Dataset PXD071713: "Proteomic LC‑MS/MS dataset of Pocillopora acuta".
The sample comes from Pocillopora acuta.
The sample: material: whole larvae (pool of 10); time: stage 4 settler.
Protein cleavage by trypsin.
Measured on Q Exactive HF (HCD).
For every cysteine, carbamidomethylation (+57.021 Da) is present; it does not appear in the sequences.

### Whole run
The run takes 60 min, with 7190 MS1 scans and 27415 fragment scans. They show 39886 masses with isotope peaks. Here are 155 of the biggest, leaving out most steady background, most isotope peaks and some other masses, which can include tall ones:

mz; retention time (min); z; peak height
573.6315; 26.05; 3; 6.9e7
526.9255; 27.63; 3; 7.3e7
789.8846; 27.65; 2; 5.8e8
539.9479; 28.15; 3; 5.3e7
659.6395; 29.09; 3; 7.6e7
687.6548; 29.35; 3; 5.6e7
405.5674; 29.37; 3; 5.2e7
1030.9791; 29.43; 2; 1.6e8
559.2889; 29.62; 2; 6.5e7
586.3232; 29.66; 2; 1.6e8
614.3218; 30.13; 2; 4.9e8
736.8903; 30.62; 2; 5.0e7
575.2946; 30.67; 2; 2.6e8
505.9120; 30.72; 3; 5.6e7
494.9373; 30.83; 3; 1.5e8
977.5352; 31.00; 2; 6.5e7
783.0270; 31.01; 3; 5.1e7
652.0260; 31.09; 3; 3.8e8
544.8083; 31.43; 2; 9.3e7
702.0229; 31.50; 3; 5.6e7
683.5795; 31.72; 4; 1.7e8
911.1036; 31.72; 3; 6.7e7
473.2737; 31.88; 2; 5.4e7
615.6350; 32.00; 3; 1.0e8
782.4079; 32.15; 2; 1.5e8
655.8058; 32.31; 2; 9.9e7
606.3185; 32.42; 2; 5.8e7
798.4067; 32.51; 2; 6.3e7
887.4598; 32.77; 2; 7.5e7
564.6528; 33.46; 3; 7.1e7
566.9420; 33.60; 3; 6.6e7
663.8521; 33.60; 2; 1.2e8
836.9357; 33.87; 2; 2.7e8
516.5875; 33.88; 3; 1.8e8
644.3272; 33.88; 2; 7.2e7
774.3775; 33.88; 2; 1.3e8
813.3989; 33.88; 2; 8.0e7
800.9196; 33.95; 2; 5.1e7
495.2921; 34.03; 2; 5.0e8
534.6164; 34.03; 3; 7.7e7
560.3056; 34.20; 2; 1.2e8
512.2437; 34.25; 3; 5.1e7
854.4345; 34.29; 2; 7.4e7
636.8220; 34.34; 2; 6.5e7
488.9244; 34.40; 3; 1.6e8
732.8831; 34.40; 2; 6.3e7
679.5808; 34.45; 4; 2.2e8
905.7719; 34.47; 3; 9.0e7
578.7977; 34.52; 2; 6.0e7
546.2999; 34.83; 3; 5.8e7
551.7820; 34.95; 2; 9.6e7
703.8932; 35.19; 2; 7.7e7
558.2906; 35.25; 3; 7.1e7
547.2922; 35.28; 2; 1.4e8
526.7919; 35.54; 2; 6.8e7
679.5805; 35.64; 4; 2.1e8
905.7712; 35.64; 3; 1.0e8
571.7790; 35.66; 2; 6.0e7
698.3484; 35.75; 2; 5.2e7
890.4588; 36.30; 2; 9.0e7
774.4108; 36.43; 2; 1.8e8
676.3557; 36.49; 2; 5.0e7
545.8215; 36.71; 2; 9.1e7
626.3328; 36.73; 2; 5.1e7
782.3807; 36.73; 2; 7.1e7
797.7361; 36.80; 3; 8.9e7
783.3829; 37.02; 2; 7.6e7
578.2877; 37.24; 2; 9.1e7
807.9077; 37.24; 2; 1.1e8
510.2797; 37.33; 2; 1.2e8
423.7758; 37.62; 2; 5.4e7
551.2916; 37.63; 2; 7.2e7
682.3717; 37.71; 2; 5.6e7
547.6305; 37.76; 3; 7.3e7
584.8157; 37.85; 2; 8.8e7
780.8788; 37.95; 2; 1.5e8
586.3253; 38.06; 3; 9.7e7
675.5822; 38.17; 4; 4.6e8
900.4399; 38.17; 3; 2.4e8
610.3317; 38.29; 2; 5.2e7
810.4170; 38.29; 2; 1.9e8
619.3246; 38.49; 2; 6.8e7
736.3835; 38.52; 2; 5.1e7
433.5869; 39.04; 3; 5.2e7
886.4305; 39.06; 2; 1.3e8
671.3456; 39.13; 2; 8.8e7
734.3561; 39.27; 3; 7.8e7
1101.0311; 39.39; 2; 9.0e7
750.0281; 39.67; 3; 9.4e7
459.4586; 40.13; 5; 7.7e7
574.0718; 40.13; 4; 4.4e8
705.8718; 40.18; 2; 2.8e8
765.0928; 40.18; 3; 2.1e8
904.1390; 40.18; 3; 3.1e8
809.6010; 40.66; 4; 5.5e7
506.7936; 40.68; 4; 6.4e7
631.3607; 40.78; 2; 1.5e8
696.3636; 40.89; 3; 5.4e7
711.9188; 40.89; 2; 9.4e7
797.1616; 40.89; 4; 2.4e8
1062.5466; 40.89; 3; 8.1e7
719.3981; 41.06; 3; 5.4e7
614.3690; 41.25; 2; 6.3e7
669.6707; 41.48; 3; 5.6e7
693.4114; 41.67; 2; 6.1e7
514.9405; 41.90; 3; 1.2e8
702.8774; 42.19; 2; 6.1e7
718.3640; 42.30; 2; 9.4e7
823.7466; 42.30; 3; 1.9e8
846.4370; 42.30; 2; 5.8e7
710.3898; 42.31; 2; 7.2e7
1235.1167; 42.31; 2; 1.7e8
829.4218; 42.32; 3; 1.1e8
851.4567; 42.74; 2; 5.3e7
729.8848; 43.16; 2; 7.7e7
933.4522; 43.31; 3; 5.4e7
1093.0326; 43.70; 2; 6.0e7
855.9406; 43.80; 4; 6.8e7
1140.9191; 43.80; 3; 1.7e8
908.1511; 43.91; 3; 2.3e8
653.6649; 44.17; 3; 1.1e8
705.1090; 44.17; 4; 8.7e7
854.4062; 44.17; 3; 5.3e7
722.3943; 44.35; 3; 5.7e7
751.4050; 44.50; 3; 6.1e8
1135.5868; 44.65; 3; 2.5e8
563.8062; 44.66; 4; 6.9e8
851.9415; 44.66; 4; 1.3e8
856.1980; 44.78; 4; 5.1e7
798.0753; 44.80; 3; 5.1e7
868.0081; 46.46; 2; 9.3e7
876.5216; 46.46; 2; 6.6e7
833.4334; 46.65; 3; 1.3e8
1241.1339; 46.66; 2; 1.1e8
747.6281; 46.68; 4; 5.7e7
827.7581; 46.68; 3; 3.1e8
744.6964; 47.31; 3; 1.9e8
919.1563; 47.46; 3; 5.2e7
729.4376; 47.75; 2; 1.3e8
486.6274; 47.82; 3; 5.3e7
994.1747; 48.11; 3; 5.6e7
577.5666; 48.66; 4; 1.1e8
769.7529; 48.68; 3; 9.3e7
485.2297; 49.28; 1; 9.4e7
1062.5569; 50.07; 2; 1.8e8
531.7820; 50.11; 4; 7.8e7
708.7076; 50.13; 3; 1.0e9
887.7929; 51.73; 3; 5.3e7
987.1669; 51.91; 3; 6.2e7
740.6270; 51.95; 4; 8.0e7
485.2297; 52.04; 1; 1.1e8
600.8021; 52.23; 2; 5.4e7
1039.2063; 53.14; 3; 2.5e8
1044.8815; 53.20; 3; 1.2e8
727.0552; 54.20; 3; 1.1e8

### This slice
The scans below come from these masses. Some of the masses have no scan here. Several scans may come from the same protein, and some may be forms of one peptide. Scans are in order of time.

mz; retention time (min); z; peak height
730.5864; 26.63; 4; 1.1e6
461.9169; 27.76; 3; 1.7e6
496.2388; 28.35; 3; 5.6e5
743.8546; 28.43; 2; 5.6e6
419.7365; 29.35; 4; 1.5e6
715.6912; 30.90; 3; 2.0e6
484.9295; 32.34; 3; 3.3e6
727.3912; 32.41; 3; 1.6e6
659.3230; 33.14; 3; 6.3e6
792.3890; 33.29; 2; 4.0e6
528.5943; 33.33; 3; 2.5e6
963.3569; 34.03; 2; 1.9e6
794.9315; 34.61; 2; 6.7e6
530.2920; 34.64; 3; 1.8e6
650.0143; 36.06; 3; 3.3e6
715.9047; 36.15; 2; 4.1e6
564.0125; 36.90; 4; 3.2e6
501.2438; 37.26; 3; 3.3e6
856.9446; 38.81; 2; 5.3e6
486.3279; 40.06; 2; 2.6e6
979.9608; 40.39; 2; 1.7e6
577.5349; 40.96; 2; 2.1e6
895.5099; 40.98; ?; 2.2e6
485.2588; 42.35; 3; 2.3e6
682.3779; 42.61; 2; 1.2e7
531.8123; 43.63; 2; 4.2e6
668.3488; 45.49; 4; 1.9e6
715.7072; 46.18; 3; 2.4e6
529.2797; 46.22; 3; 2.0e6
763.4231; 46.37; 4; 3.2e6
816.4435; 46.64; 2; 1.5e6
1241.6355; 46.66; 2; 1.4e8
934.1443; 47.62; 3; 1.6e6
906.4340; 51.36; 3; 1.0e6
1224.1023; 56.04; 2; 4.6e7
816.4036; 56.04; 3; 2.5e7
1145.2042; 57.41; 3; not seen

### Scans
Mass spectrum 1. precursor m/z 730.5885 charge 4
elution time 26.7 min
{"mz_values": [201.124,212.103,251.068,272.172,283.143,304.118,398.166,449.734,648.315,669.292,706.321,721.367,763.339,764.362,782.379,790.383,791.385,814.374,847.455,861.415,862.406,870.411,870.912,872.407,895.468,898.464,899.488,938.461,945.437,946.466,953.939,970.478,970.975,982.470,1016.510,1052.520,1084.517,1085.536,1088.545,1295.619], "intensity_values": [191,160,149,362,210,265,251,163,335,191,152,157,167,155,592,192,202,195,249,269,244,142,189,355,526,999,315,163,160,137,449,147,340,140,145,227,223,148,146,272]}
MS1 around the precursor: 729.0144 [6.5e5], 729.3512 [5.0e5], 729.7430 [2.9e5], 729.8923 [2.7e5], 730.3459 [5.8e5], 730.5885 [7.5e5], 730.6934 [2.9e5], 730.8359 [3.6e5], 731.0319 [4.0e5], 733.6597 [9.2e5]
Leading candidate: VGQSPDEDAIYGTGDHYHEPNQFITK as its M+1 isotope
Posterior probability: 60%
Other candidates: another sequence or form (prob. 40%)
Ions assigned: y16^2+ at 953.939 | y15^2+ at 872.407 | y7 at 847.455 | y16-NH3^2+ at 945.437

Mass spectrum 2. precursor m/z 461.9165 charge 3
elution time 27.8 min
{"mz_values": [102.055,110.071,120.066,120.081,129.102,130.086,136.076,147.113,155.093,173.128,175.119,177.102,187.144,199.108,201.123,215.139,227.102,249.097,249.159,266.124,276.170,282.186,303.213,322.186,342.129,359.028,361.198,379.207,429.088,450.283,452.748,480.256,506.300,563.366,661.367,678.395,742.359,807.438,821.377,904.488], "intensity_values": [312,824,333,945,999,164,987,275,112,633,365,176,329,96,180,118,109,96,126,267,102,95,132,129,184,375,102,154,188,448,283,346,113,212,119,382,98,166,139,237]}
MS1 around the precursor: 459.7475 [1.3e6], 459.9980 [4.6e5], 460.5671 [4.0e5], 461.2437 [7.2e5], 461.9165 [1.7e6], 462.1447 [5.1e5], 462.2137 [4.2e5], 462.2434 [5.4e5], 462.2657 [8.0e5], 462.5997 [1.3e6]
Leading candidate: HQLTPEDIFKR
Posterior probability: 99%
Other candidates: nothing close
Ions assigned: imm(F) at 120.081 | imm(H) at 110.071 | y3 at 450.283 | y5 at 678.395 | y1 at 175.119 | b4 at 480.256 | internal-LT-CO at 187.144 | imm(E) at 102.055 | y7^2+ at 452.748 | b2 at 266.124 | y7 at 904.488 | y4 at 563.366 | internal-PED at 342.129 | y6 at 807.438 | b3 at 379.207 | b7 at 821.377 | y2 at 303.213 | y5-NH3 at 661.367 | internal-LT at 215.139 | internal-PE at 227.102 | b3-H2O at 361.198 | internal-FK at 276.170 | internal-TP at 199.108 | b2-NH3 at 249.097 | y4^2+ at 282.186

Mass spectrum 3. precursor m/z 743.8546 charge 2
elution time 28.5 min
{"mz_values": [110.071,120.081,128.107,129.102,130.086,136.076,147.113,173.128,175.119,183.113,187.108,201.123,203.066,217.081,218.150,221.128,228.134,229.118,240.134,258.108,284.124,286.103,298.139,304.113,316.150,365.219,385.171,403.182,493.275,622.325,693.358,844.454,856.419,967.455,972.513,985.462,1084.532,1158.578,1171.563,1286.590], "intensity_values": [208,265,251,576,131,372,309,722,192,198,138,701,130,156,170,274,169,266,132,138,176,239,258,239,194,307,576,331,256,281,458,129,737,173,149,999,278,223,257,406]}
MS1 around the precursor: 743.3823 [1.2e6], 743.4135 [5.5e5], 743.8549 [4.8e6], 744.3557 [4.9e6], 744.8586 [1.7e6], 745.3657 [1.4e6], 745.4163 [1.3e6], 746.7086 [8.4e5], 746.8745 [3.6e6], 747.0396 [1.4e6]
Leading candidate: VTDSVEYAEQFAK
Posterior probability: 99%
Other candidates: nothing close
Ions assigned: y8 at 985.462 | y7 at 856.419 | a2 at 173.128 | b2 at 201.123 | y1-H2O at 129.102 | b4-H2O at 385.171 | y6 at 693.358 | y11 at 1286.590 | imm(Y) at 136.076 | b4 at 403.182 | y1 at 147.113 | y3 at 365.219 | y5 at 622.325 | y9 at 1084.532 | internal-VE at 229.118 | imm(F) at 120.081 | b3-H2O at 298.139 | y10 at 1171.563 | y4 at 493.275 | internal-TDS at 304.113 | internal-TDS-H2O at 286.103 | b2-H2O at 183.113 | b3 at 316.150 | y8-H2O at 967.455 | y2 at 218.150 | internal-TD at 217.081 | internal-SV at 187.108 | internal-EQ at 258.108 | y1-NH3 at 130.086 | internal-DS at 203.066

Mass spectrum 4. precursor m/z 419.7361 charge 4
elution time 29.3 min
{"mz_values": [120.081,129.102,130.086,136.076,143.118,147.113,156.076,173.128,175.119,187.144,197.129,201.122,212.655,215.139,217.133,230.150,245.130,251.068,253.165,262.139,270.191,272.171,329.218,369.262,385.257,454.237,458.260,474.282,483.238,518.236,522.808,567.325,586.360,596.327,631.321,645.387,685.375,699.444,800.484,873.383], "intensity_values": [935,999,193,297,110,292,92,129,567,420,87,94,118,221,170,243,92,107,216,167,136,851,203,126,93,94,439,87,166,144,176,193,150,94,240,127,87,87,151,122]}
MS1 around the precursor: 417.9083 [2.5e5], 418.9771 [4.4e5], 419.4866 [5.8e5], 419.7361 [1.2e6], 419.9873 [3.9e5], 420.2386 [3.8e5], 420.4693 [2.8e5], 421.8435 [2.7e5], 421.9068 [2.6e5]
Leading candidate: DKTLKITETLENNR as its M+1 isotope
Posterior probability: 30%
Other candidates: SLNLTEKDSFRLPR (prob. 15%); another sequence or form (prob. 55%)
The evidence is split between these peptides.
Ions assigned for the leading candidate: y1 at 175.119 | b4 at 458.260 | b7 at 800.484 | b5 at 586.360 | b6 at 699.444 | b12-NH3^2+ at 685.375

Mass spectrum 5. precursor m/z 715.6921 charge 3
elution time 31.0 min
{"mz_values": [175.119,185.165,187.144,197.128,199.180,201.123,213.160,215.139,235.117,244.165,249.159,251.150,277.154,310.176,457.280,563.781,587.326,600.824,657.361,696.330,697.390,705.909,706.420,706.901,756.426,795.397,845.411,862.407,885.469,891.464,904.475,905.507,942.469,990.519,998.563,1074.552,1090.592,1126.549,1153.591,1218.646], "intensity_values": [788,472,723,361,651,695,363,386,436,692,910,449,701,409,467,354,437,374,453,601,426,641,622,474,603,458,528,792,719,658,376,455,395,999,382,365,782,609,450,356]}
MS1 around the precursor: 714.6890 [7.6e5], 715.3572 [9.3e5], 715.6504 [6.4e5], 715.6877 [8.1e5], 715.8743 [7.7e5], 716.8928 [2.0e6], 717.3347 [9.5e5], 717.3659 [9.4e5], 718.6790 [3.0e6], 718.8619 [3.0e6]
Leading candidate: LSKQPSDQDM[+15.9949]LEVYALYK as its M+1 isotope
Posterior probability: 85%
Other candidates: another sequence or form (prob. 15%)
Ions assigned: y7 at 885.469 | b2 at 201.123 | y6 at 756.426 | b4 at 457.280 | y5 at 657.361 | y2 at 310.176 | y8 at 998.563

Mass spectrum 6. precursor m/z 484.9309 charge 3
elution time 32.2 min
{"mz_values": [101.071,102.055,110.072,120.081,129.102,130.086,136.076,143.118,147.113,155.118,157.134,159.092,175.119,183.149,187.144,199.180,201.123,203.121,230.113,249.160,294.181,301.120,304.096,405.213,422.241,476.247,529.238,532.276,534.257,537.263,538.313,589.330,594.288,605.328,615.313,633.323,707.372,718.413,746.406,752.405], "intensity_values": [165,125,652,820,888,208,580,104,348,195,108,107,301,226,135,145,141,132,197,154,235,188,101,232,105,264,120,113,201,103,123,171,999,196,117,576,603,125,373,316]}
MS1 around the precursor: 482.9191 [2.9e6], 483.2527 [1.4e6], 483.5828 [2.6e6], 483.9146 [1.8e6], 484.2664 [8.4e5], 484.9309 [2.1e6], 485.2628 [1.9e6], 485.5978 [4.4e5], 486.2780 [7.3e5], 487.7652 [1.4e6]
Leading candidate: KFEEVLLGDQFK
Posterior probability: 99%
Other candidates: nothing close
Ions assigned: y5 at 594.288 | y1-H2O at 129.102 | imm(F) at 120.081 | y6 at 707.372 | b5 at 633.323 | b6 at 746.406 | y1 at 147.113 | y2 at 294.181 | b3 at 405.213 | y1-NH3 at 130.086 | b4 at 534.257 | a5 at 605.328 | imm(Q) at 101.071 | imm(E) at 102.055 | a6 at 718.413 | b5-H2O at 615.313 | y3 at 422.241 | y4 at 537.263

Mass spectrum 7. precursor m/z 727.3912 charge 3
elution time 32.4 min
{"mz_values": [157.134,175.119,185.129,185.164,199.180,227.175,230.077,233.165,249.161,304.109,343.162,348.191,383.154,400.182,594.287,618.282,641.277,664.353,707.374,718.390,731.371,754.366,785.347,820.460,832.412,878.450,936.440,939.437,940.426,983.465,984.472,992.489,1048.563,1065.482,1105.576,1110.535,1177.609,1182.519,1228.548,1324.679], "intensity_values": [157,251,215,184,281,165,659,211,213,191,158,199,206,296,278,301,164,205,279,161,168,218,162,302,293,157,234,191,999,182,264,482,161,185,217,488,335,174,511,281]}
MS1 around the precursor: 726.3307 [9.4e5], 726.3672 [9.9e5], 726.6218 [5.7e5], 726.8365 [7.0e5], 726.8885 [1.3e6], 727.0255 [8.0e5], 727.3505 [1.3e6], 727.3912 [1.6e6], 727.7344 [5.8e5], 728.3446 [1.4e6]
Leading candidate: ISGPDQKKFEEVLLGDQFK as its M+2 isotope
Posterior probability: 90%
Other candidates: nothing close
Ions assigned: y10 at 1177.609 | y7 at 820.460 | y11 at 1324.679 | y6 at 707.374 | y5 at 594.287 | y9 at 1048.563

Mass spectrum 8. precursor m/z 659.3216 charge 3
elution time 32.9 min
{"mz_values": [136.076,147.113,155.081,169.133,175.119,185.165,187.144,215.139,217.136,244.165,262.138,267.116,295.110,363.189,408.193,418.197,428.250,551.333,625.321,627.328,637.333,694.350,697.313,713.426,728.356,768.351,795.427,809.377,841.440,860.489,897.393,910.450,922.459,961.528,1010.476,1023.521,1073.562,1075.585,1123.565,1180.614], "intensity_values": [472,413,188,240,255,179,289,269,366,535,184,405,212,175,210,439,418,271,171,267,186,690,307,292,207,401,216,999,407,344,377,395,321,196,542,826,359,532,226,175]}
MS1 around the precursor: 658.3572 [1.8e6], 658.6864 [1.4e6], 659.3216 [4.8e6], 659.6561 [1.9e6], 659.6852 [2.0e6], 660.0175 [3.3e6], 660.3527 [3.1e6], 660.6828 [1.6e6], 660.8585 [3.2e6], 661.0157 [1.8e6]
Leading candidate: QALTNMGHILEAGGSSFDK
Posterior probability: 90%
Other candidates: nothing close
Ions assigned: y10 at 1010.476 | b8-H2O^2+ at 418.197 | y1 at 147.113 | y8 at 768.351 | y9 at 897.393 | y7 at 697.313 | y11 at 1123.565 | y2 at 262.138
Probable second peptide in the scan: M[+15.9949]FLDGIYVSEK [z=2] - b2 at 295.110 | y3 at 363.189 | b3 at 408.193 | y5 at 625.321 | y7 at 795.427 | y8 at 910.450

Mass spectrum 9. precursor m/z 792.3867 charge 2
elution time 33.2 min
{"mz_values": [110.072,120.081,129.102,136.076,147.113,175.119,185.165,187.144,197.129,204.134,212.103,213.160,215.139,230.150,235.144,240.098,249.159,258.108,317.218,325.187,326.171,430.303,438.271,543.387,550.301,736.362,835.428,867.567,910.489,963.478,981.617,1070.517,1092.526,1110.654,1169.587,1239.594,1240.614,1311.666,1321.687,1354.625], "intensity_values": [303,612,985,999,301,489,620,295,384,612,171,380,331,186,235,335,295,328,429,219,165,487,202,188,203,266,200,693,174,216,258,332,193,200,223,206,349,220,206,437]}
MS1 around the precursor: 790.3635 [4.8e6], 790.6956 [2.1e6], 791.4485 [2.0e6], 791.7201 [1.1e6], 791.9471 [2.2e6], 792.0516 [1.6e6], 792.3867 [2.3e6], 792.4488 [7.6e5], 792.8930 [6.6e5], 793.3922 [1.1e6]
Leading candidate: TKDFEQVADFIDR
Posterior probability: 99%
Other candidates: nothing close
Ions assigned: imm(F) at 120.081 | y1 at 175.119 | y11 at 1354.625 | y6 at 736.362 | y8 at 963.478 | y10 at 1239.594 | y4 at 550.301 | y7 at 835.428 | y9 at 1092.526 | b2 at 230.150
Probable second peptide in the scan: ITEQENPNLIILGK [z=2] - y1 at 147.113 | y2 at 204.134 | b2 at 215.139 | y3 at 317.218 | y4 at 430.303 | y5 at 543.387 | y8 at 867.567 | y10 at 1110.654

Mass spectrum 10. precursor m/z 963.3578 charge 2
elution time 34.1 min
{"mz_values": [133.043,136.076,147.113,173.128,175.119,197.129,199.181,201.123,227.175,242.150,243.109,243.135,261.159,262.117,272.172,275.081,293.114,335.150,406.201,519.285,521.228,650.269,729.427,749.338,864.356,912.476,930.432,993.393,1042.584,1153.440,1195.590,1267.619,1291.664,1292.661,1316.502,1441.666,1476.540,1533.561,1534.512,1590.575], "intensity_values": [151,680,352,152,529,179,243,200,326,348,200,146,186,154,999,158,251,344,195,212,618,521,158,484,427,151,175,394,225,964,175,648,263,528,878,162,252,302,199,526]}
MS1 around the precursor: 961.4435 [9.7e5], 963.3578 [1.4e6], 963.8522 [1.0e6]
Leading candidate: GMFGGCYCEDVEWCR
Posterior probability: 99%
Other candidates: nothing close
Ions assigned: y8 at 1153.440 | y9 at 1316.502 | imm(Y) at 136.076 | y3 at 521.228 | y1 at 175.119 | y12 at 1590.575 | y4 at 650.269 | y5 at 749.338 | y6 at 864.356 | y2 at 335.150 | y11 at 1533.561 | y10 at 1476.540 | internal-GGC at 275.081 | internal-FGG at 262.117 | imm(C(cam)) at 133.043

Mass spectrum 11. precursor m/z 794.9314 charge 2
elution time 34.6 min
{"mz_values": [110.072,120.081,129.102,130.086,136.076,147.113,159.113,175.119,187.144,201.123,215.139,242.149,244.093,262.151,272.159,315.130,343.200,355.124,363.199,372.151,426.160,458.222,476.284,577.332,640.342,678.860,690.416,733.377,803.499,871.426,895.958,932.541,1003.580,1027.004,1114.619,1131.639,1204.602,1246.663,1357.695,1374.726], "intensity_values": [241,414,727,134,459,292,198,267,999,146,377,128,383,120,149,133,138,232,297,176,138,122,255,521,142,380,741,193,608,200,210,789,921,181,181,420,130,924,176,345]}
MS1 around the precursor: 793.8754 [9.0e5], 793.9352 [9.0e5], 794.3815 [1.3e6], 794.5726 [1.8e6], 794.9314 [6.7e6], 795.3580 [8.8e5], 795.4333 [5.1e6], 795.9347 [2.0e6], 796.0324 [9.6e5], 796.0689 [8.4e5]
Leading candidate: TLQDQAEILTLTSR
Posterior probability: 99%
Other candidates: nothing close
Ions assigned: a2 at 187.144 | y11 at 1246.663 | y9 at 1003.580 | y8 at 932.541 | y6 at 690.416 | y7 at 803.499 | y5 at 577.332 | y10 at 1131.639 | internal-QD at 244.093 | y12-H2O^2+ at 678.860 | b2 at 215.139 | y12 at 1374.726 | y3 at 363.199 | y1 at 175.119 | y4 at 476.284 | y10-NH3 at 1114.619 | internal-QDQ at 372.151 | y12-NH3 at 1357.695 | b3 at 343.200 | internal-DQA at 315.130 | internal-LQ at 242.149 | b4 at 458.222 | y2 at 262.151

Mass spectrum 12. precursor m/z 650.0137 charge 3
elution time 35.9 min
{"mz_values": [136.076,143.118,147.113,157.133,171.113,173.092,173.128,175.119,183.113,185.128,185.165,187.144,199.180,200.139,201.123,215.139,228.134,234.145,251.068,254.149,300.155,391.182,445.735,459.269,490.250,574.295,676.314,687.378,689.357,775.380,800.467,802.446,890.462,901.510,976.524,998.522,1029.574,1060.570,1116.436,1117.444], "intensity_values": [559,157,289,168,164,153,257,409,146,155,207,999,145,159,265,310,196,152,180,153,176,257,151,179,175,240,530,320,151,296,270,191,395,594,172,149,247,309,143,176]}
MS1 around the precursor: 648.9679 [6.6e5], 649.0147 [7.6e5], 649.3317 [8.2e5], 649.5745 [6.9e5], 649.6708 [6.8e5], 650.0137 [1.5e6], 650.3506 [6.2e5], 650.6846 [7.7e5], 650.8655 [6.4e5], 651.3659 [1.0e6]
Leading candidate: YGKVEIEAVAIVGEVKDE
Posterior probability: 90%
Other candidates: nothing close
Ions assigned: imm(Y) at 136.076 | y6 at 676.314 | b8 at 890.462 | b10 at 1060.570 | y7 at 775.380 | y3 at 391.182 | internal-EAV at 300.155 | y4 at 490.250 | b8^2+ at 445.735

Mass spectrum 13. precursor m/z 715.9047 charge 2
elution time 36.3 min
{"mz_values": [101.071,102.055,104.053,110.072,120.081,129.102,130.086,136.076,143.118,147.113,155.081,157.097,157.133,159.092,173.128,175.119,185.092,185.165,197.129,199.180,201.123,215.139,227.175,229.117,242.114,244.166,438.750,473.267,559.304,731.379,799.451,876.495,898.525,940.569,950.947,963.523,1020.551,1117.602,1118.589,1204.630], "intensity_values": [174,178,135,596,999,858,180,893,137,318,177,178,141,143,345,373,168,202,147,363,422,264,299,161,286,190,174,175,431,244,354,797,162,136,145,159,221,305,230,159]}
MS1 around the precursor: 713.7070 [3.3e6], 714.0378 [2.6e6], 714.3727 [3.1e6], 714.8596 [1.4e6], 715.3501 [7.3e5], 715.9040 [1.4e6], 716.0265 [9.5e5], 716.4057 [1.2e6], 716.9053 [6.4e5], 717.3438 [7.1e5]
Leading candidate: LLSPGSPSGSFLIR
Posterior probability: 90%
Other candidates: nothing close
Ions assigned: imm(F) at 120.081 | y8 at 876.495 | y11^2+ at 559.304 | y1 at 175.119 | a2 at 199.180 | y11 at 1117.602 | b2 at 227.175 | internal-SPG at 242.114 | y10 at 1020.551 | y9-H2O^2+ at 473.267 | y8^2+ at 438.750 | y9 at 963.523 | y12 at 1204.630

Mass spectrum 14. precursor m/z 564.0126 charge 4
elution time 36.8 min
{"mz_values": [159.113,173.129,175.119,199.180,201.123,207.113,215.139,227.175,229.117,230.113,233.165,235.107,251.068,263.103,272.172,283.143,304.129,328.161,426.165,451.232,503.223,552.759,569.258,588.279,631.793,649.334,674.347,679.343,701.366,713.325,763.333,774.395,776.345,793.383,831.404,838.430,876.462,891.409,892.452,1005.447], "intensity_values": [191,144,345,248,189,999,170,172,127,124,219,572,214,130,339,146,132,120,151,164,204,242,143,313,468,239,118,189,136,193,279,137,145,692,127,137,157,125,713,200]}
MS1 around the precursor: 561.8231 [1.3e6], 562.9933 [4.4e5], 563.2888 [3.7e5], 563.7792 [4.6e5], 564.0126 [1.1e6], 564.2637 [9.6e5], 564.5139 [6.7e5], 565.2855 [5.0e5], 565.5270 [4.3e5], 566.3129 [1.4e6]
Leading candidate: YFDFLAAYSAVNQGHCHPR
Posterior probability: 99%
Other candidates: nothing close
Ions assigned: y11^2+ at 631.793 | y1 at 175.119 | y2 at 272.172 | y10^2+ at 588.279 | y6 at 763.333 | y9^2+ at 552.759 | y8^2+ at 503.223 | y8 at 1005.447 | y12^2+ at 713.325 | b3 at 426.165 | a2 at 283.143 | y4 at 569.258 | y7 at 891.409

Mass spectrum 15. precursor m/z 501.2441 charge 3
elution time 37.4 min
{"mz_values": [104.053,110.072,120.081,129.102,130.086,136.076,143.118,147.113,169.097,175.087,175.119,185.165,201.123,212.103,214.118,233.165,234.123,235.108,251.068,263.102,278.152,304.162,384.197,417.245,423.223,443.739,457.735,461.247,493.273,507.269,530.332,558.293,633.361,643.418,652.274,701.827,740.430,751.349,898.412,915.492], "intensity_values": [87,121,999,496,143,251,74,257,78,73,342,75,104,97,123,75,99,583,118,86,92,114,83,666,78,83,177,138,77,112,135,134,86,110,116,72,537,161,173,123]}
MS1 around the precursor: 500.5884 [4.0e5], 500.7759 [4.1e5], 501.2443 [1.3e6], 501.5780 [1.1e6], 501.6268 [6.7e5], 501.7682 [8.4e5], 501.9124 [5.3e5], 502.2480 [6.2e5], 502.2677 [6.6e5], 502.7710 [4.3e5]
Leading candidate: unknown

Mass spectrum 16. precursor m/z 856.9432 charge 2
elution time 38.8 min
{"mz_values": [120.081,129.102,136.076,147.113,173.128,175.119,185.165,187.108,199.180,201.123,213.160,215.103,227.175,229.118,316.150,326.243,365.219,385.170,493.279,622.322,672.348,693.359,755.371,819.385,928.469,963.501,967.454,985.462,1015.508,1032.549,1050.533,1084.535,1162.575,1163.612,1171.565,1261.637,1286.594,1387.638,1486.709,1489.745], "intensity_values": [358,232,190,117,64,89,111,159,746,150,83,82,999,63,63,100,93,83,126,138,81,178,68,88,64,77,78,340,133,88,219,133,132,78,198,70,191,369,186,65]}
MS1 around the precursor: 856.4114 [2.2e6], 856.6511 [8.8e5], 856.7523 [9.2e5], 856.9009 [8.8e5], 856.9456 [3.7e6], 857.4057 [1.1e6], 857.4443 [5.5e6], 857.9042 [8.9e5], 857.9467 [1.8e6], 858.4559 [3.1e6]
Compared with scan 3, the neutral mass is about 226.18 Da heavier. Recurring here: that scan's y3, y4, y5, y6, y8, y9, y10 and y11.
Leading candidate: ILVTDSVEYAEQFAK
Posterior probability: 99%
Other candidates: nothing close
Ions assigned: b2 at 227.175 | a2 at 199.180 | y12 at 1387.638 | imm(F) at 120.081 | y8 at 985.462 | y1-H2O at 129.102 | y10 at 1171.565 | y11 at 1286.594 | imm(Y) at 136.076 | y13 at 1486.709 | y6 at 693.359 | internal-SV at 187.108 | y2-NH3 at 201.123 | y5 at 622.322 | y9 at 1084.535 | y4 at 493.279 | y1 at 147.113 | internal-LV-CO at 185.165 | b3 at 326.243 | y3 at 365.219 | internal-LV at 213.160 | y8-H2O at 967.454 | internal-VE at 229.118 | internal-VTD at 316.150

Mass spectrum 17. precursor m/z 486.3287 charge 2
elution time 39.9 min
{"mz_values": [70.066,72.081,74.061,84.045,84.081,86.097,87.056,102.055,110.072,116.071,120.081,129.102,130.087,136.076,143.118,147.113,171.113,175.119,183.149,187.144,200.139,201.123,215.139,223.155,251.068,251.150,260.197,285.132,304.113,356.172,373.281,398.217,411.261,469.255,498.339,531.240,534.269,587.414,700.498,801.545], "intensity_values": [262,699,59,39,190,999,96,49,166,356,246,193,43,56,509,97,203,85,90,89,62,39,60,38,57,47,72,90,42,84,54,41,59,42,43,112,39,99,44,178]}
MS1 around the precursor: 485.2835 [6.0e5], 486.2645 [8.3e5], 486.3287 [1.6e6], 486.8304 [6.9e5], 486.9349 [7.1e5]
Leading candidate: AVTLTILLK
Posterior probability: 99%
Other candidates: nothing close
Ions assigned: imm(L/I) at 86.097 | imm(V) at 72.081 | a2 at 143.118 | b2 at 171.113 | y1-H2O at 129.102 | imm(K-NH3) at 84.081 | y7 at 801.545 | y5 at 587.414 | y1 at 147.113 | internal-TL-CO at 187.144 | y2 at 260.197 | internal-TL at 215.139 | imm(T) at 74.061 | y3 at 373.281 | y6 at 700.498 | y1-NH3 at 130.087 | internal-VT at 201.123

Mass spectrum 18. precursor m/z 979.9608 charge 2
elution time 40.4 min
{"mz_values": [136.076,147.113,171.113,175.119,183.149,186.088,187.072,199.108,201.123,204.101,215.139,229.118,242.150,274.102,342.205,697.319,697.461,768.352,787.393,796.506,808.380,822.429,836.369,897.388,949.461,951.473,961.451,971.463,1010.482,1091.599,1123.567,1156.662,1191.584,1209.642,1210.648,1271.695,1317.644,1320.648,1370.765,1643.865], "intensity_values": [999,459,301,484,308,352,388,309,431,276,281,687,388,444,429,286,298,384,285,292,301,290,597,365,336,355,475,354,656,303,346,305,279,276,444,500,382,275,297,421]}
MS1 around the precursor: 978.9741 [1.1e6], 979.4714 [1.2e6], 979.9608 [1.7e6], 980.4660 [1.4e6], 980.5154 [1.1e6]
Compared with scan 8, the neutral mass is about 17.04 Da lighter. Shared peaks include that scan's y1, y7, y8, y9, y10 and y11.
Leading candidate: [-17.0265]-QALTNMGHILEAGGSSFDK
Posterior probability: 90%
Other candidates: nothing close
Ions assigned: y10 at 1010.482 | b8 at 836.369 | y1 at 147.113 | y8 at 768.352 | y13 at 1317.644 | y9 at 897.388 | precursor-NH3^2+ at 971.463 | internal-AGG at 186.088 | y11 at 1123.567 | b9 at 949.461 | a8 at 808.380 | y7 at 697.319 | b11 at 1191.584

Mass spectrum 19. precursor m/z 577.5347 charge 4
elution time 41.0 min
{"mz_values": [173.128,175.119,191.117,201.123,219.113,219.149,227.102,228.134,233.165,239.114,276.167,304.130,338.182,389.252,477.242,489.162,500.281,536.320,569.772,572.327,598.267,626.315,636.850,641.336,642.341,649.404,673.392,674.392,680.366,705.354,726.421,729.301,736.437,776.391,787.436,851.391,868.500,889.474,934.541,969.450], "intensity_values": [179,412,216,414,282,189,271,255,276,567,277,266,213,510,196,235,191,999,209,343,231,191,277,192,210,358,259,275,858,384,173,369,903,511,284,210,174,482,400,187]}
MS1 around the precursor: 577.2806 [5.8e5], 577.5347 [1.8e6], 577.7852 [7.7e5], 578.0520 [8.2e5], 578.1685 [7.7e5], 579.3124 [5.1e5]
Leading candidate: not identified

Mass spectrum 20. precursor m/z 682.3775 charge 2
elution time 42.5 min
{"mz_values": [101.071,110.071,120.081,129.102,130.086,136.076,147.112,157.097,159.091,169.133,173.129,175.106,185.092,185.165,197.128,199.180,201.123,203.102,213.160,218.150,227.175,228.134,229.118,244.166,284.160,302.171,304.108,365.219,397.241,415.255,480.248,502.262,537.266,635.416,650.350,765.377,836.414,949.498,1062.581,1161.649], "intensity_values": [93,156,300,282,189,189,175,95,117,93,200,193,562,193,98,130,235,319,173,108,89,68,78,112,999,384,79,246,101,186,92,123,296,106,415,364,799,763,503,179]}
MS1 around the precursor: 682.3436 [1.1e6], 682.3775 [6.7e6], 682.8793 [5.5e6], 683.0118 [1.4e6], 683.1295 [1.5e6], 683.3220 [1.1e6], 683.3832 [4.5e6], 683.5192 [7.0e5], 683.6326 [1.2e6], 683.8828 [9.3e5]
Leading candidate: TTVLLADIGDFAK
Posterior probability: 99%
Other candidates: nothing close
Ions assigned: b3-H2O at 284.160 | y8 at 836.414 | y9 at 949.498 | b2-H2O at 185.092 | y10 at 1062.581 | y6 at 650.350 | b3 at 302.171 | y7 at 765.377 | b2 at 203.102 | imm(F) at 120.081 | y5 at 537.266 | y1-H2O at 129.102 | y3 at 365.219 | y2-NH3 at 201.123 | internal-VL-CO at 185.165 | a2 at 175.106 | y1-NH3 at 130.086 | b4 at 415.255 | y11 at 1161.649 | y1 at 147.112 | internal-VL at 213.160 | internal-LL-CO at 199.180 | y2 at 218.150 | b4-H2O at 397.241 | y4 at 480.248 | internal-LL at 227.175 | internal-DI at 229.118

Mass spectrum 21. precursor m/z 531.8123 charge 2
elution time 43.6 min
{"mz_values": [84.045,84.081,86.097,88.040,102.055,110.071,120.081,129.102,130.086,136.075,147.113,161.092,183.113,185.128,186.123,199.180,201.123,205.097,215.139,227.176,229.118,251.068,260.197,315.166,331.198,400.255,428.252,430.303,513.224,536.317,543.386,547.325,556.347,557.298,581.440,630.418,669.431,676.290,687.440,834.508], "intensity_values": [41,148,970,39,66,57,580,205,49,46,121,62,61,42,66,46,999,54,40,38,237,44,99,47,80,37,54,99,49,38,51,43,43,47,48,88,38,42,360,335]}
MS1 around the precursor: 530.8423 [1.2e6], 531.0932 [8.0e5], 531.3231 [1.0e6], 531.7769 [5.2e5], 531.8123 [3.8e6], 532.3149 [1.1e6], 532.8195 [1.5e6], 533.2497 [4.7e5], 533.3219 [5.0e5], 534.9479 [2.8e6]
Leading candidate: DLFGSIGIIK
Posterior probability: 99%
Other candidates: nothing close
Ions assigned: a2 at 201.123 | imm(L/I) at 86.097 | imm(F) at 120.081 | y7 at 687.440 | y8 at 834.508 | b2 at 229.118 | y1-H2O at 129.102 | imm(K-NH3) at 84.081 | y1 at 147.113 | y4 at 430.303 | y2 at 260.197 | y6 at 630.418 | internal-FG at 205.097 | y5 at 543.386 | y1-NH3 at 130.086 | internal-GSIG at 315.166 | internal-II-CO at 199.180 | a1 at 88.040 | internal-II at 227.176 | y7-H2O at 669.431

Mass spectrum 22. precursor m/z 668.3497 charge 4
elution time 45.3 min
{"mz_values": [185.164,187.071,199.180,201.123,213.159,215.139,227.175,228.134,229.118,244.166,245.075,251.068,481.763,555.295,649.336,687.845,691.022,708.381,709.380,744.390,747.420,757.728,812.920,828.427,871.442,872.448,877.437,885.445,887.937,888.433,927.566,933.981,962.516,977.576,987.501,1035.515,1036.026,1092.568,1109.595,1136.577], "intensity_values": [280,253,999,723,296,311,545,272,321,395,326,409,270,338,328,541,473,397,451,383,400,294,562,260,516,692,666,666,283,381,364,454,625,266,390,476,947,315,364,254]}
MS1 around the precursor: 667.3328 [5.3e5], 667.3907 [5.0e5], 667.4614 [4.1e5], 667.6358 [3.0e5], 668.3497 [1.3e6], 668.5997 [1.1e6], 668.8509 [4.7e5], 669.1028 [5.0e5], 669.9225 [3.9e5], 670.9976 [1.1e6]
Leading candidate: TALNSLGFLEHILSDRPANGNFQR
Posterior probability: 90%
Other candidates: nothing close
Ions assigned: y18^2+ at 1036.026 | y15^2+ at 877.437 | y14^2+ at 812.920 | y12^2+ at 687.845 | y18^3+ at 691.022 | y16^2+ at 933.981 | y13^2+ at 744.390 | y19^2+ at 1092.568 | y20^3+ at 757.728

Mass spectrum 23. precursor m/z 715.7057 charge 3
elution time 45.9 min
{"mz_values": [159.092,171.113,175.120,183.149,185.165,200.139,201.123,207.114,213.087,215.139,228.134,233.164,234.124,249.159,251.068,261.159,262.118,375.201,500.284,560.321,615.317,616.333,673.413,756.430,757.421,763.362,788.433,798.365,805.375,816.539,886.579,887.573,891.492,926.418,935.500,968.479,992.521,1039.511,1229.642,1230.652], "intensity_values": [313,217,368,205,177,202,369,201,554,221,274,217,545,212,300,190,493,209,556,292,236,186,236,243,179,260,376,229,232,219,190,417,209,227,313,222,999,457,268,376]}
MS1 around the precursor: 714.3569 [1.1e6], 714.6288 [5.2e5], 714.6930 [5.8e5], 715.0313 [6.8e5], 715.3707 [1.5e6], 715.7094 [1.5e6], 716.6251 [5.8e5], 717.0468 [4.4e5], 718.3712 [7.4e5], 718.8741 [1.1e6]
Leading candidate: LYKYDDIGAIGFDLWQVK as its M+1 isotope
Posterior probability: 90%
Other candidates: nothing close
Ions assigned: y8 at 992.521 | b9 at 1039.511 | y6 at 788.433 | y7 at 935.500 | imm(W) at 159.092 | y4 at 560.321 | b6 at 798.365 | b8 at 968.479 | a2 at 249.159

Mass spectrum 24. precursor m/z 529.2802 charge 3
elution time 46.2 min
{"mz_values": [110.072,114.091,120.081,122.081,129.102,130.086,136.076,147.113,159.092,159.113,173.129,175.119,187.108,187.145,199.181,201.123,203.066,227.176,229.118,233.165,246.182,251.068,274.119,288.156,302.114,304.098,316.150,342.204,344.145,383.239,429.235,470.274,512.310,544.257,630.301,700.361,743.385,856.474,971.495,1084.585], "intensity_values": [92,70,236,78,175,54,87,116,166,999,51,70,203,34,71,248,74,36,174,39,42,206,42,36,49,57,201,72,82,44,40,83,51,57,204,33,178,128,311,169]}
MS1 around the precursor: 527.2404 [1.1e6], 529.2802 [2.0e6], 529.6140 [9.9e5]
Leading candidate: SVSDILDLLCSHVK
Posterior probability: 99%
Other candidates: nothing close
Ions assigned: a2 at 159.113 | y8 at 971.495 | internal-DI-CO at 201.123 | y5 at 630.301 | b2 at 187.108 | internal-SDI at 316.150 | y6 at 743.385 | y1-H2O at 129.102 | internal-DI at 229.118 | y9 at 1084.585 | y7 at 856.474 | y1 at 147.113 | imm(H) at 110.072 | y4 at 470.274 | internal-SD at 203.066 | internal-DIL at 342.204 | internal-IL-CO at 199.181 | y1-NH3 at 130.086 | y3 at 383.239 | internal-LC at 274.119 | y2 at 246.182 | internal-SDIL at 429.235 | internal-IL at 227.176 | y12^2+ at 700.361

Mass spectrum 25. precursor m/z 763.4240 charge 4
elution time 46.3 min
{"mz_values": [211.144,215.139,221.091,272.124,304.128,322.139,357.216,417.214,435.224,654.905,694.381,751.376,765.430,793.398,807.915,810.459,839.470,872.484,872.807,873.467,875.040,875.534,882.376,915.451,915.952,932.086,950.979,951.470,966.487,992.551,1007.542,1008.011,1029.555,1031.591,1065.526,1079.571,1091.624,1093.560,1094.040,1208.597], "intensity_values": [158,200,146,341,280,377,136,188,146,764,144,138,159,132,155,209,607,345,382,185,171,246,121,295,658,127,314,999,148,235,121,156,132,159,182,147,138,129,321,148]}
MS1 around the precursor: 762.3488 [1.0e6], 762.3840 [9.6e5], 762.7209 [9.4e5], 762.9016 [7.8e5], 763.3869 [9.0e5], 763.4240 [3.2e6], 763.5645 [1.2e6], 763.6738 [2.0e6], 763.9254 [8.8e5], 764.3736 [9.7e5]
Leading candidate: GYTLVSGGSDNHLVLLDLRPLAIGGALAEK as its M+1 isotope
Posterior probability: 55%
Other candidates: another sequence or form (prob. 45%)
Ions assigned: y13^2+ at 654.905 | y25^3+ at 839.470 | b3 at 322.139 | y26^3+ at 872.484 | b3-H2O at 304.128 | y17^2+ isotope at 875.534 | y24^3+ at 810.459 | b4-H2O at 417.214 | y17^2+ at 875.040 | b4 at 435.224 | b2 at 221.091 | internal-LVSG at 357.216

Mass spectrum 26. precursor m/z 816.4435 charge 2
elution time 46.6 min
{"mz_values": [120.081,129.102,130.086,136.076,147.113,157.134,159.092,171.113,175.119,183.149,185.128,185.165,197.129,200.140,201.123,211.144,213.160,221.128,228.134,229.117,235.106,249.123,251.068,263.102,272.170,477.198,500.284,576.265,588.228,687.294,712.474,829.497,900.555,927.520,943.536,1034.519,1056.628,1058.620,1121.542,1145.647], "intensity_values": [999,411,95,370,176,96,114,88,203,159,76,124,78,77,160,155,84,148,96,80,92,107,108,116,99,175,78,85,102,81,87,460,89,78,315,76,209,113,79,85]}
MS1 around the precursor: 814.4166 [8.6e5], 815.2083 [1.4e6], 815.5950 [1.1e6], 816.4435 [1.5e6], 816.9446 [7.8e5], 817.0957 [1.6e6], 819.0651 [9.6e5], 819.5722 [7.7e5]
Leading candidate: FDVDVINPPLAYLR
Posterior probability: 90%
Other candidates: nothing close
Ions assigned: imm(F) at 120.081 | y7 at 829.497 | imm(Y) at 136.076 | y8 at 943.536 | y9 at 1056.628 | y1 at 175.119 | b4 at 477.198 | internal-PL-CO at 183.149 | internal-PL at 211.144 | internal-VI-CO at 185.165 | b2 at 263.102 | internal-LA-CO at 157.134 | internal-IN at 228.134 | a2 at 235.106 | b5 at 576.265 | internal-VI at 213.160 | internal-IN-CO at 200.140 | internal-LA at 185.128

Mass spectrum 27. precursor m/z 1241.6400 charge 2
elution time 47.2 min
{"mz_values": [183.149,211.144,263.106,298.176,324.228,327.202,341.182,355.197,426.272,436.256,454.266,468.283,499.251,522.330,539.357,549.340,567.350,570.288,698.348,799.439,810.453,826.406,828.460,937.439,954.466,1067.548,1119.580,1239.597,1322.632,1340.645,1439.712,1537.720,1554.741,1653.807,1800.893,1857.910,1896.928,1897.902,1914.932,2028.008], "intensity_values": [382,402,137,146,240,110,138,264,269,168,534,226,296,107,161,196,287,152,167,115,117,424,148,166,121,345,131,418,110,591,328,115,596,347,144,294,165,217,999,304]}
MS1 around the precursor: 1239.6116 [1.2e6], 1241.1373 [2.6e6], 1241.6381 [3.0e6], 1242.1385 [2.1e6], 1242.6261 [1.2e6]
Leading candidate: not identified

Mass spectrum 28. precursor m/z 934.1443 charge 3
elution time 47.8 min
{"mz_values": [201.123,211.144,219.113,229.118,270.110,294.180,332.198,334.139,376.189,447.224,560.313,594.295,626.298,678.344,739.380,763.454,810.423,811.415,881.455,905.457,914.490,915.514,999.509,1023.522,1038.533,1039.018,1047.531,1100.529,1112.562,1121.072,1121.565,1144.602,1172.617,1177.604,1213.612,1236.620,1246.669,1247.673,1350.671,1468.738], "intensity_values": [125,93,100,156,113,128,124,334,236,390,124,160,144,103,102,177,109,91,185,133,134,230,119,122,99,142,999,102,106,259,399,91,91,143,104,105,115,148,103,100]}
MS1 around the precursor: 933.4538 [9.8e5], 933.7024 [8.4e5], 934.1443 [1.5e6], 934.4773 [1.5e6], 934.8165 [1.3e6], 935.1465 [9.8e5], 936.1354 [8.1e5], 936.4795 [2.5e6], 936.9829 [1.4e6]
Leading candidate: IDFALFPGLQGGPHNNQIAALCTAFK
Posterior probability: 90%
Other candidates: nothing close
Ions assigned: y20^2+ at 1047.531 | y21^2+ isotope at 1121.565 | b4 at 447.224 | internal-DFA at 334.139 | y21^2+ at 1121.072 | b3 at 376.189 | y8 at 881.455 | b2 at 229.118 | y5 at 626.298 | y22^2+ at 1177.604 | y20-NH3^2+ at 1039.018 | y2 at 294.180 | a2 at 201.123 | internal-FAL at 332.198 | b5 at 560.313 | y7 at 810.423 | y21-NH3^2+ at 1112.562 | y11 at 1236.620 | y12 at 1350.671 | y6 at 739.380 | internal-FA at 219.113 | y20-H2O^2+ at 1038.533

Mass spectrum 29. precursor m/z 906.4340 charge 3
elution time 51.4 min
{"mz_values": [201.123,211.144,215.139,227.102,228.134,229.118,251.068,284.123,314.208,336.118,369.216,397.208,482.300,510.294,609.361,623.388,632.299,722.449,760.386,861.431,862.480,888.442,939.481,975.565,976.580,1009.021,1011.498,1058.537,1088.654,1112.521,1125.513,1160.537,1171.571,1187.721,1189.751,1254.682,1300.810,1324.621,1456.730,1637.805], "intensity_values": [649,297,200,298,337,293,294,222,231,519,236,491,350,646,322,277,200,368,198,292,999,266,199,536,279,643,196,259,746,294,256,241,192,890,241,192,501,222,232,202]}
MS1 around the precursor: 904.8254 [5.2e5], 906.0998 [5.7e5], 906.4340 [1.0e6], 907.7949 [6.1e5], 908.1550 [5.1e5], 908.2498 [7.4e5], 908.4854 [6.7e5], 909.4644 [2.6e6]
Leading candidate: DGYIPSNYVAPELSVNAQDWFFGK
Posterior probability: 60%
Other candidates: another sequence or form (prob. 40%)
Ions assigned: b3 at 336.118 | y9 at 1112.521 | b11-NH3 at 1160.537 | y14 at 1637.805

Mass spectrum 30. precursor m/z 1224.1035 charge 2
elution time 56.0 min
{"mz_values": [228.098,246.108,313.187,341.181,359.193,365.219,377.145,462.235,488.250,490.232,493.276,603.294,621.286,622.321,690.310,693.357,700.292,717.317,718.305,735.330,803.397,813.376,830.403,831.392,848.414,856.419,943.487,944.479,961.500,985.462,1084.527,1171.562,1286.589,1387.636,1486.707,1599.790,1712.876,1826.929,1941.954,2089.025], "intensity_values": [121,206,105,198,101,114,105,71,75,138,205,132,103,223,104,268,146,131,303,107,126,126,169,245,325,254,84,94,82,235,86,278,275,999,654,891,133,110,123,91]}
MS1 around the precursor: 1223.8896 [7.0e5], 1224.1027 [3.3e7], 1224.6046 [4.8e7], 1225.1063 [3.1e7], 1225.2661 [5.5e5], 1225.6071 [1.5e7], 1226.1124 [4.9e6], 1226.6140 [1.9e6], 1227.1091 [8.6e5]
Against scan 16, the neutral mass is about 734.32 Da heavier. Recurring here: that scan's y5, y6, y8, y9, y10, y11, y12 and y13. Shifted by that mass: scan 16's b2 to 961.500 (b9 here).
Leading candidate: SGTIFDNILVTDSVEYAEQFAK
Posterior probability: 99%
Other candidates: nothing close
Ions assigned: y12 at 1387.636 | y14 at 1599.790 | y13 at 1486.707 | b8 at 848.414 | b7-NH3 at 718.305 | y10 at 1171.562 | y11 at 1286.589 | y6 at 693.357 | y7 at 856.419 | b8-NH3 at 831.392 | y8 at 985.462 | y5 at 622.321 | b3 at 246.108 | y4 at 493.276 | b4-H2O at 341.181 | b8-H2O at 830.403 | internal-IFDN at 490.232 | y15 at 1712.876 | b7-H2O at 717.317 | y17 at 1941.954 | b3-H2O at 228.098 | y3 at 365.219 | y16 at 1826.929 | b7 at 735.330 | internal-FDN at 377.145 | b6 at 621.286 | b4 at 359.193 | b9-NH3 at 944.479 | y18 at 2089.025 | y9 at 1084.527 | b9-H2O at 943.487 | b9 at 961.500 | b5-H2O at 488.250

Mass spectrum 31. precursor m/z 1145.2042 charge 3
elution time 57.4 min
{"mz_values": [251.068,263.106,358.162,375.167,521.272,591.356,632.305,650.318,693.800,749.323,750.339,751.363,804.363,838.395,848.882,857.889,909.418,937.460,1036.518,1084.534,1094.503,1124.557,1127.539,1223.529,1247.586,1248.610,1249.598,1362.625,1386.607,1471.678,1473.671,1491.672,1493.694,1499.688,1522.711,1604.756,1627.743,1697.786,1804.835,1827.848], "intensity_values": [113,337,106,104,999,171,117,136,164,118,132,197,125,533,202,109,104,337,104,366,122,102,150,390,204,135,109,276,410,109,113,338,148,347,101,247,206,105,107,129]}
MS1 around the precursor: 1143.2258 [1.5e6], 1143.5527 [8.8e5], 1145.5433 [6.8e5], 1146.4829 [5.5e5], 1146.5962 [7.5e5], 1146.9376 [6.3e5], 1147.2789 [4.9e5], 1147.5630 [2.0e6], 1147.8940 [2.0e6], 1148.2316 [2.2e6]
Leading candidate: ANEYDRPTFEYLQSLLEDYFVSTEPNYK as its M+2 isotope
Posterior probability: 99%
Other candidates: nothing close
Ions assigned: y4 at 521.272 | y7 at 838.395 | b11 at 1386.607 | b10 at 1223.529 | y9 at 1084.534 | b12 at 1499.688 | y12 at 1491.672 | y8 at 937.460 | y11 at 1362.625 | y13 at 1604.756 | b13 at 1627.743 | y10 at 1247.586 | b14-H2O^2+ at 848.882 | y6 at 751.363 | b11^2+ at 693.800 | y5 at 650.318 | b12^2+ at 750.339 | b15 at 1827.848 | b9 at 1094.503 | b6 at 749.323 | y5-H2O at 632.305 | y12-H2O at 1473.671 | b14^2+ at 857.889 | a12 at 1471.678 | y15 at 1804.835 | internal-LED at 358.162 | b6^2+ at 375.167

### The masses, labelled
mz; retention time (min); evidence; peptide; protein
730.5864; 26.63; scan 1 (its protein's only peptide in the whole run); VGQSPDEDAIYGTGDHYHEPNQFITK as its M+1 isotope (uncertain); Phosphoinositide phospholipase C (A0A3M6TDI6), if the peptide is right (rests on one peptide)
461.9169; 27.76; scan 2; HQLTPEDIFKR; Ornithine aminotransferase (A0AAU9XNY4)
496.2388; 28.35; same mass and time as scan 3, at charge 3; VTDSVEYAEQFAK; Calreticulin (A0A3M6TB88)
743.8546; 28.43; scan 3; VTDSVEYAEQFAK; Calreticulin (A0A3M6TB88)
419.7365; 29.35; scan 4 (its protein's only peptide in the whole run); DKTLKITETLENNR as its M+1 isotope (only a guess); Ubiquitin-like domain-containing protein (A0A3M6U4B5), if the peptide is right (rests on one peptide)
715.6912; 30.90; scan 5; LSKQPSDQDM[+15.9949]LEVYALYK as its M+1 isotope; ACB domain-containing protein (A0AAU9WT36)
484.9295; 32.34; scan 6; KFEEVLLGDQFK; Serine hydroxymethyltransferase (A0A3M6URC1)
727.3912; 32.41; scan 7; ISGPDQKKFEEVLLGDQFK as its M+2 isotope; Serine hydroxymethyltransferase (A0A3M6URC1)
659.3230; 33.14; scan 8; QALTNMGHILEAGGSSFDK; Uncharacterized protein (A0AAU9WDB1)
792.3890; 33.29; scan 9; TKDFEQVADFIDR; Serine hydroxymethyltransferase (A0A3M6URC1)
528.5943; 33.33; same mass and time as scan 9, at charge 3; TKDFEQVADFIDR; Serine hydroxymethyltransferase (A0A3M6URC1)
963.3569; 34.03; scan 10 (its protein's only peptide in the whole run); GMFGGCYCEDVEWCR; Uncharacterized protein (A0A3M6V1X6) (rests on one peptide)
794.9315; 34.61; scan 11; TLQDQAEILTLTSR; Ornithine aminotransferase (A0AAU9XNY4)
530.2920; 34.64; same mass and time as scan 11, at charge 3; TLQDQAEILTLTSR; Ornithine aminotransferase (A0AAU9XNY4)
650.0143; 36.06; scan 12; YGKVEIEAVAIVGEVKDE; Uncharacterized protein (A0AAU9WDB1)
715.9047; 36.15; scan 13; LLSPGSPSGSFLIR; Tyrosine-protein kinase (A0AAU9WI66)
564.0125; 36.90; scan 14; YFDFLAAYSAVNQGHCHPR; Ornithine aminotransferase (A0AAU9XNY4)
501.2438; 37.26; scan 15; unlabelled; -
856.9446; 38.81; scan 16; ILVTDSVEYAEQFAK; Calreticulin (A0A3M6TB88)
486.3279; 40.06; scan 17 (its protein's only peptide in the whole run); AVTLTILLK; Ubiquitin-like domain-containing protein (A0A3M6U4B5) (rests on one peptide)
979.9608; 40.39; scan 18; [-17.0265]-QALTNMGHILEAGGSSFDK; Uncharacterized protein (A0AAU9WDB1)
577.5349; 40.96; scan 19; unlabelled; -
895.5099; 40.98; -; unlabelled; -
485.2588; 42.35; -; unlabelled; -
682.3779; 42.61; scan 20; TTVLLADIGDFAK; Uncharacterized protein (A0AAU9WDB1)
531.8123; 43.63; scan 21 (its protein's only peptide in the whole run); DLFGSIGIIK; RanBP2-type domain-containing protein (A0A3M6UJ65) (rests on one peptide)
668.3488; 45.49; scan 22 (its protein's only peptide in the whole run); TALNSLGFLEHILSDRPANGNFQR; glutamyl aminopeptidase (A0A3M6TVJ4) (rests on one peptide)
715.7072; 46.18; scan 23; LYKYDDIGAIGFDLWQVK as its M+1 isotope; Calreticulin (A0A3M6TB88)
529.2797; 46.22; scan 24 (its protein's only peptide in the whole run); SVSDILDLLCSHVK; Dynein axonemal assembly factor 5 TPR repeats domain-containing protein (A0AAU9X366) (rests on one peptide)
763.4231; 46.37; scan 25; GYTLVSGGSDNHLVLLDLRPLAIGGALAEK as its M+1 isotope (uncertain); Serine hydroxymethyltransferase (A0A3M6URC1), if the peptide is right
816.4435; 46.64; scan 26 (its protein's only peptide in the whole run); FDVDVINPPLAYLR; Phosphoinositide phospholipase C (A0A3M6TDI6) (rests on one peptide)
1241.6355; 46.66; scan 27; unlabelled; -
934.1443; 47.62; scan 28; IDFALFPGLQGGPHNNQIAALCTAFK; Serine hydroxymethyltransferase (A0A3M6URC1)
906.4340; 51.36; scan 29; DGYIPSNYVAPELSVNAQDWFFGK (uncertain); Tyrosine-protein kinase (A0AAU9WI66), if the peptide is right
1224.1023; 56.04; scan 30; SGTIFDNILVTDSVEYAEQFAK; Calreticulin (A0A3M6TB88)
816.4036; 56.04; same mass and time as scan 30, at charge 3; SGTIFDNILVTDSVEYAEQFAK; Calreticulin (A0A3M6TB88)
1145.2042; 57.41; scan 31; ANEYDRPTFEYLQSLLEDYFVSTEPNYK as its M+2 isotope; Tyrosine-protein kinase (A0AAU9WI66)

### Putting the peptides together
- Scans 2, 11 and 14: 3 peptides of Ornithine aminotransferase (PMEA_00027097, A0AAU9XNY4, Pocillopora meandrina). These scans cover residues 29-39, 71-89 and 93-106 of its 433 residues.
- Scans 3, 16, 23 and 30: 4 peptides of Calreticulin (pdam_00005910, A0A3M6TB88, Pocillopora damicornis). These scans cover residues 307-346 of its 439 residues.
- Scans 6, 7, 9 and 28: 4 peptides of Serine hydroxymethyltransferase (pdam_00006233, A0A3M6URC1, Pocillopora damicornis). These scans cover residues 283-308, 406-418 and 429-447 of its 472 residues. Scan 25 may belong here too.
- Scans 8, 12, 18 and 20: 3 peptides of Uncharacterized protein (PMEA_00003681, A0AAU9WDB1, Pocillopora meandrina). These scans cover residues 61-79, 83-95 and 122-139 of its 139 residues.
- Scans 13 and 31: 2 peptides of Tyrosine-protein kinase (PMEA_00004036, A0AAU9WI66, Pocillopora meandrina). These scans cover residues 148-161 and 485-512 of its 516 residues. Scan 29 may belong here too.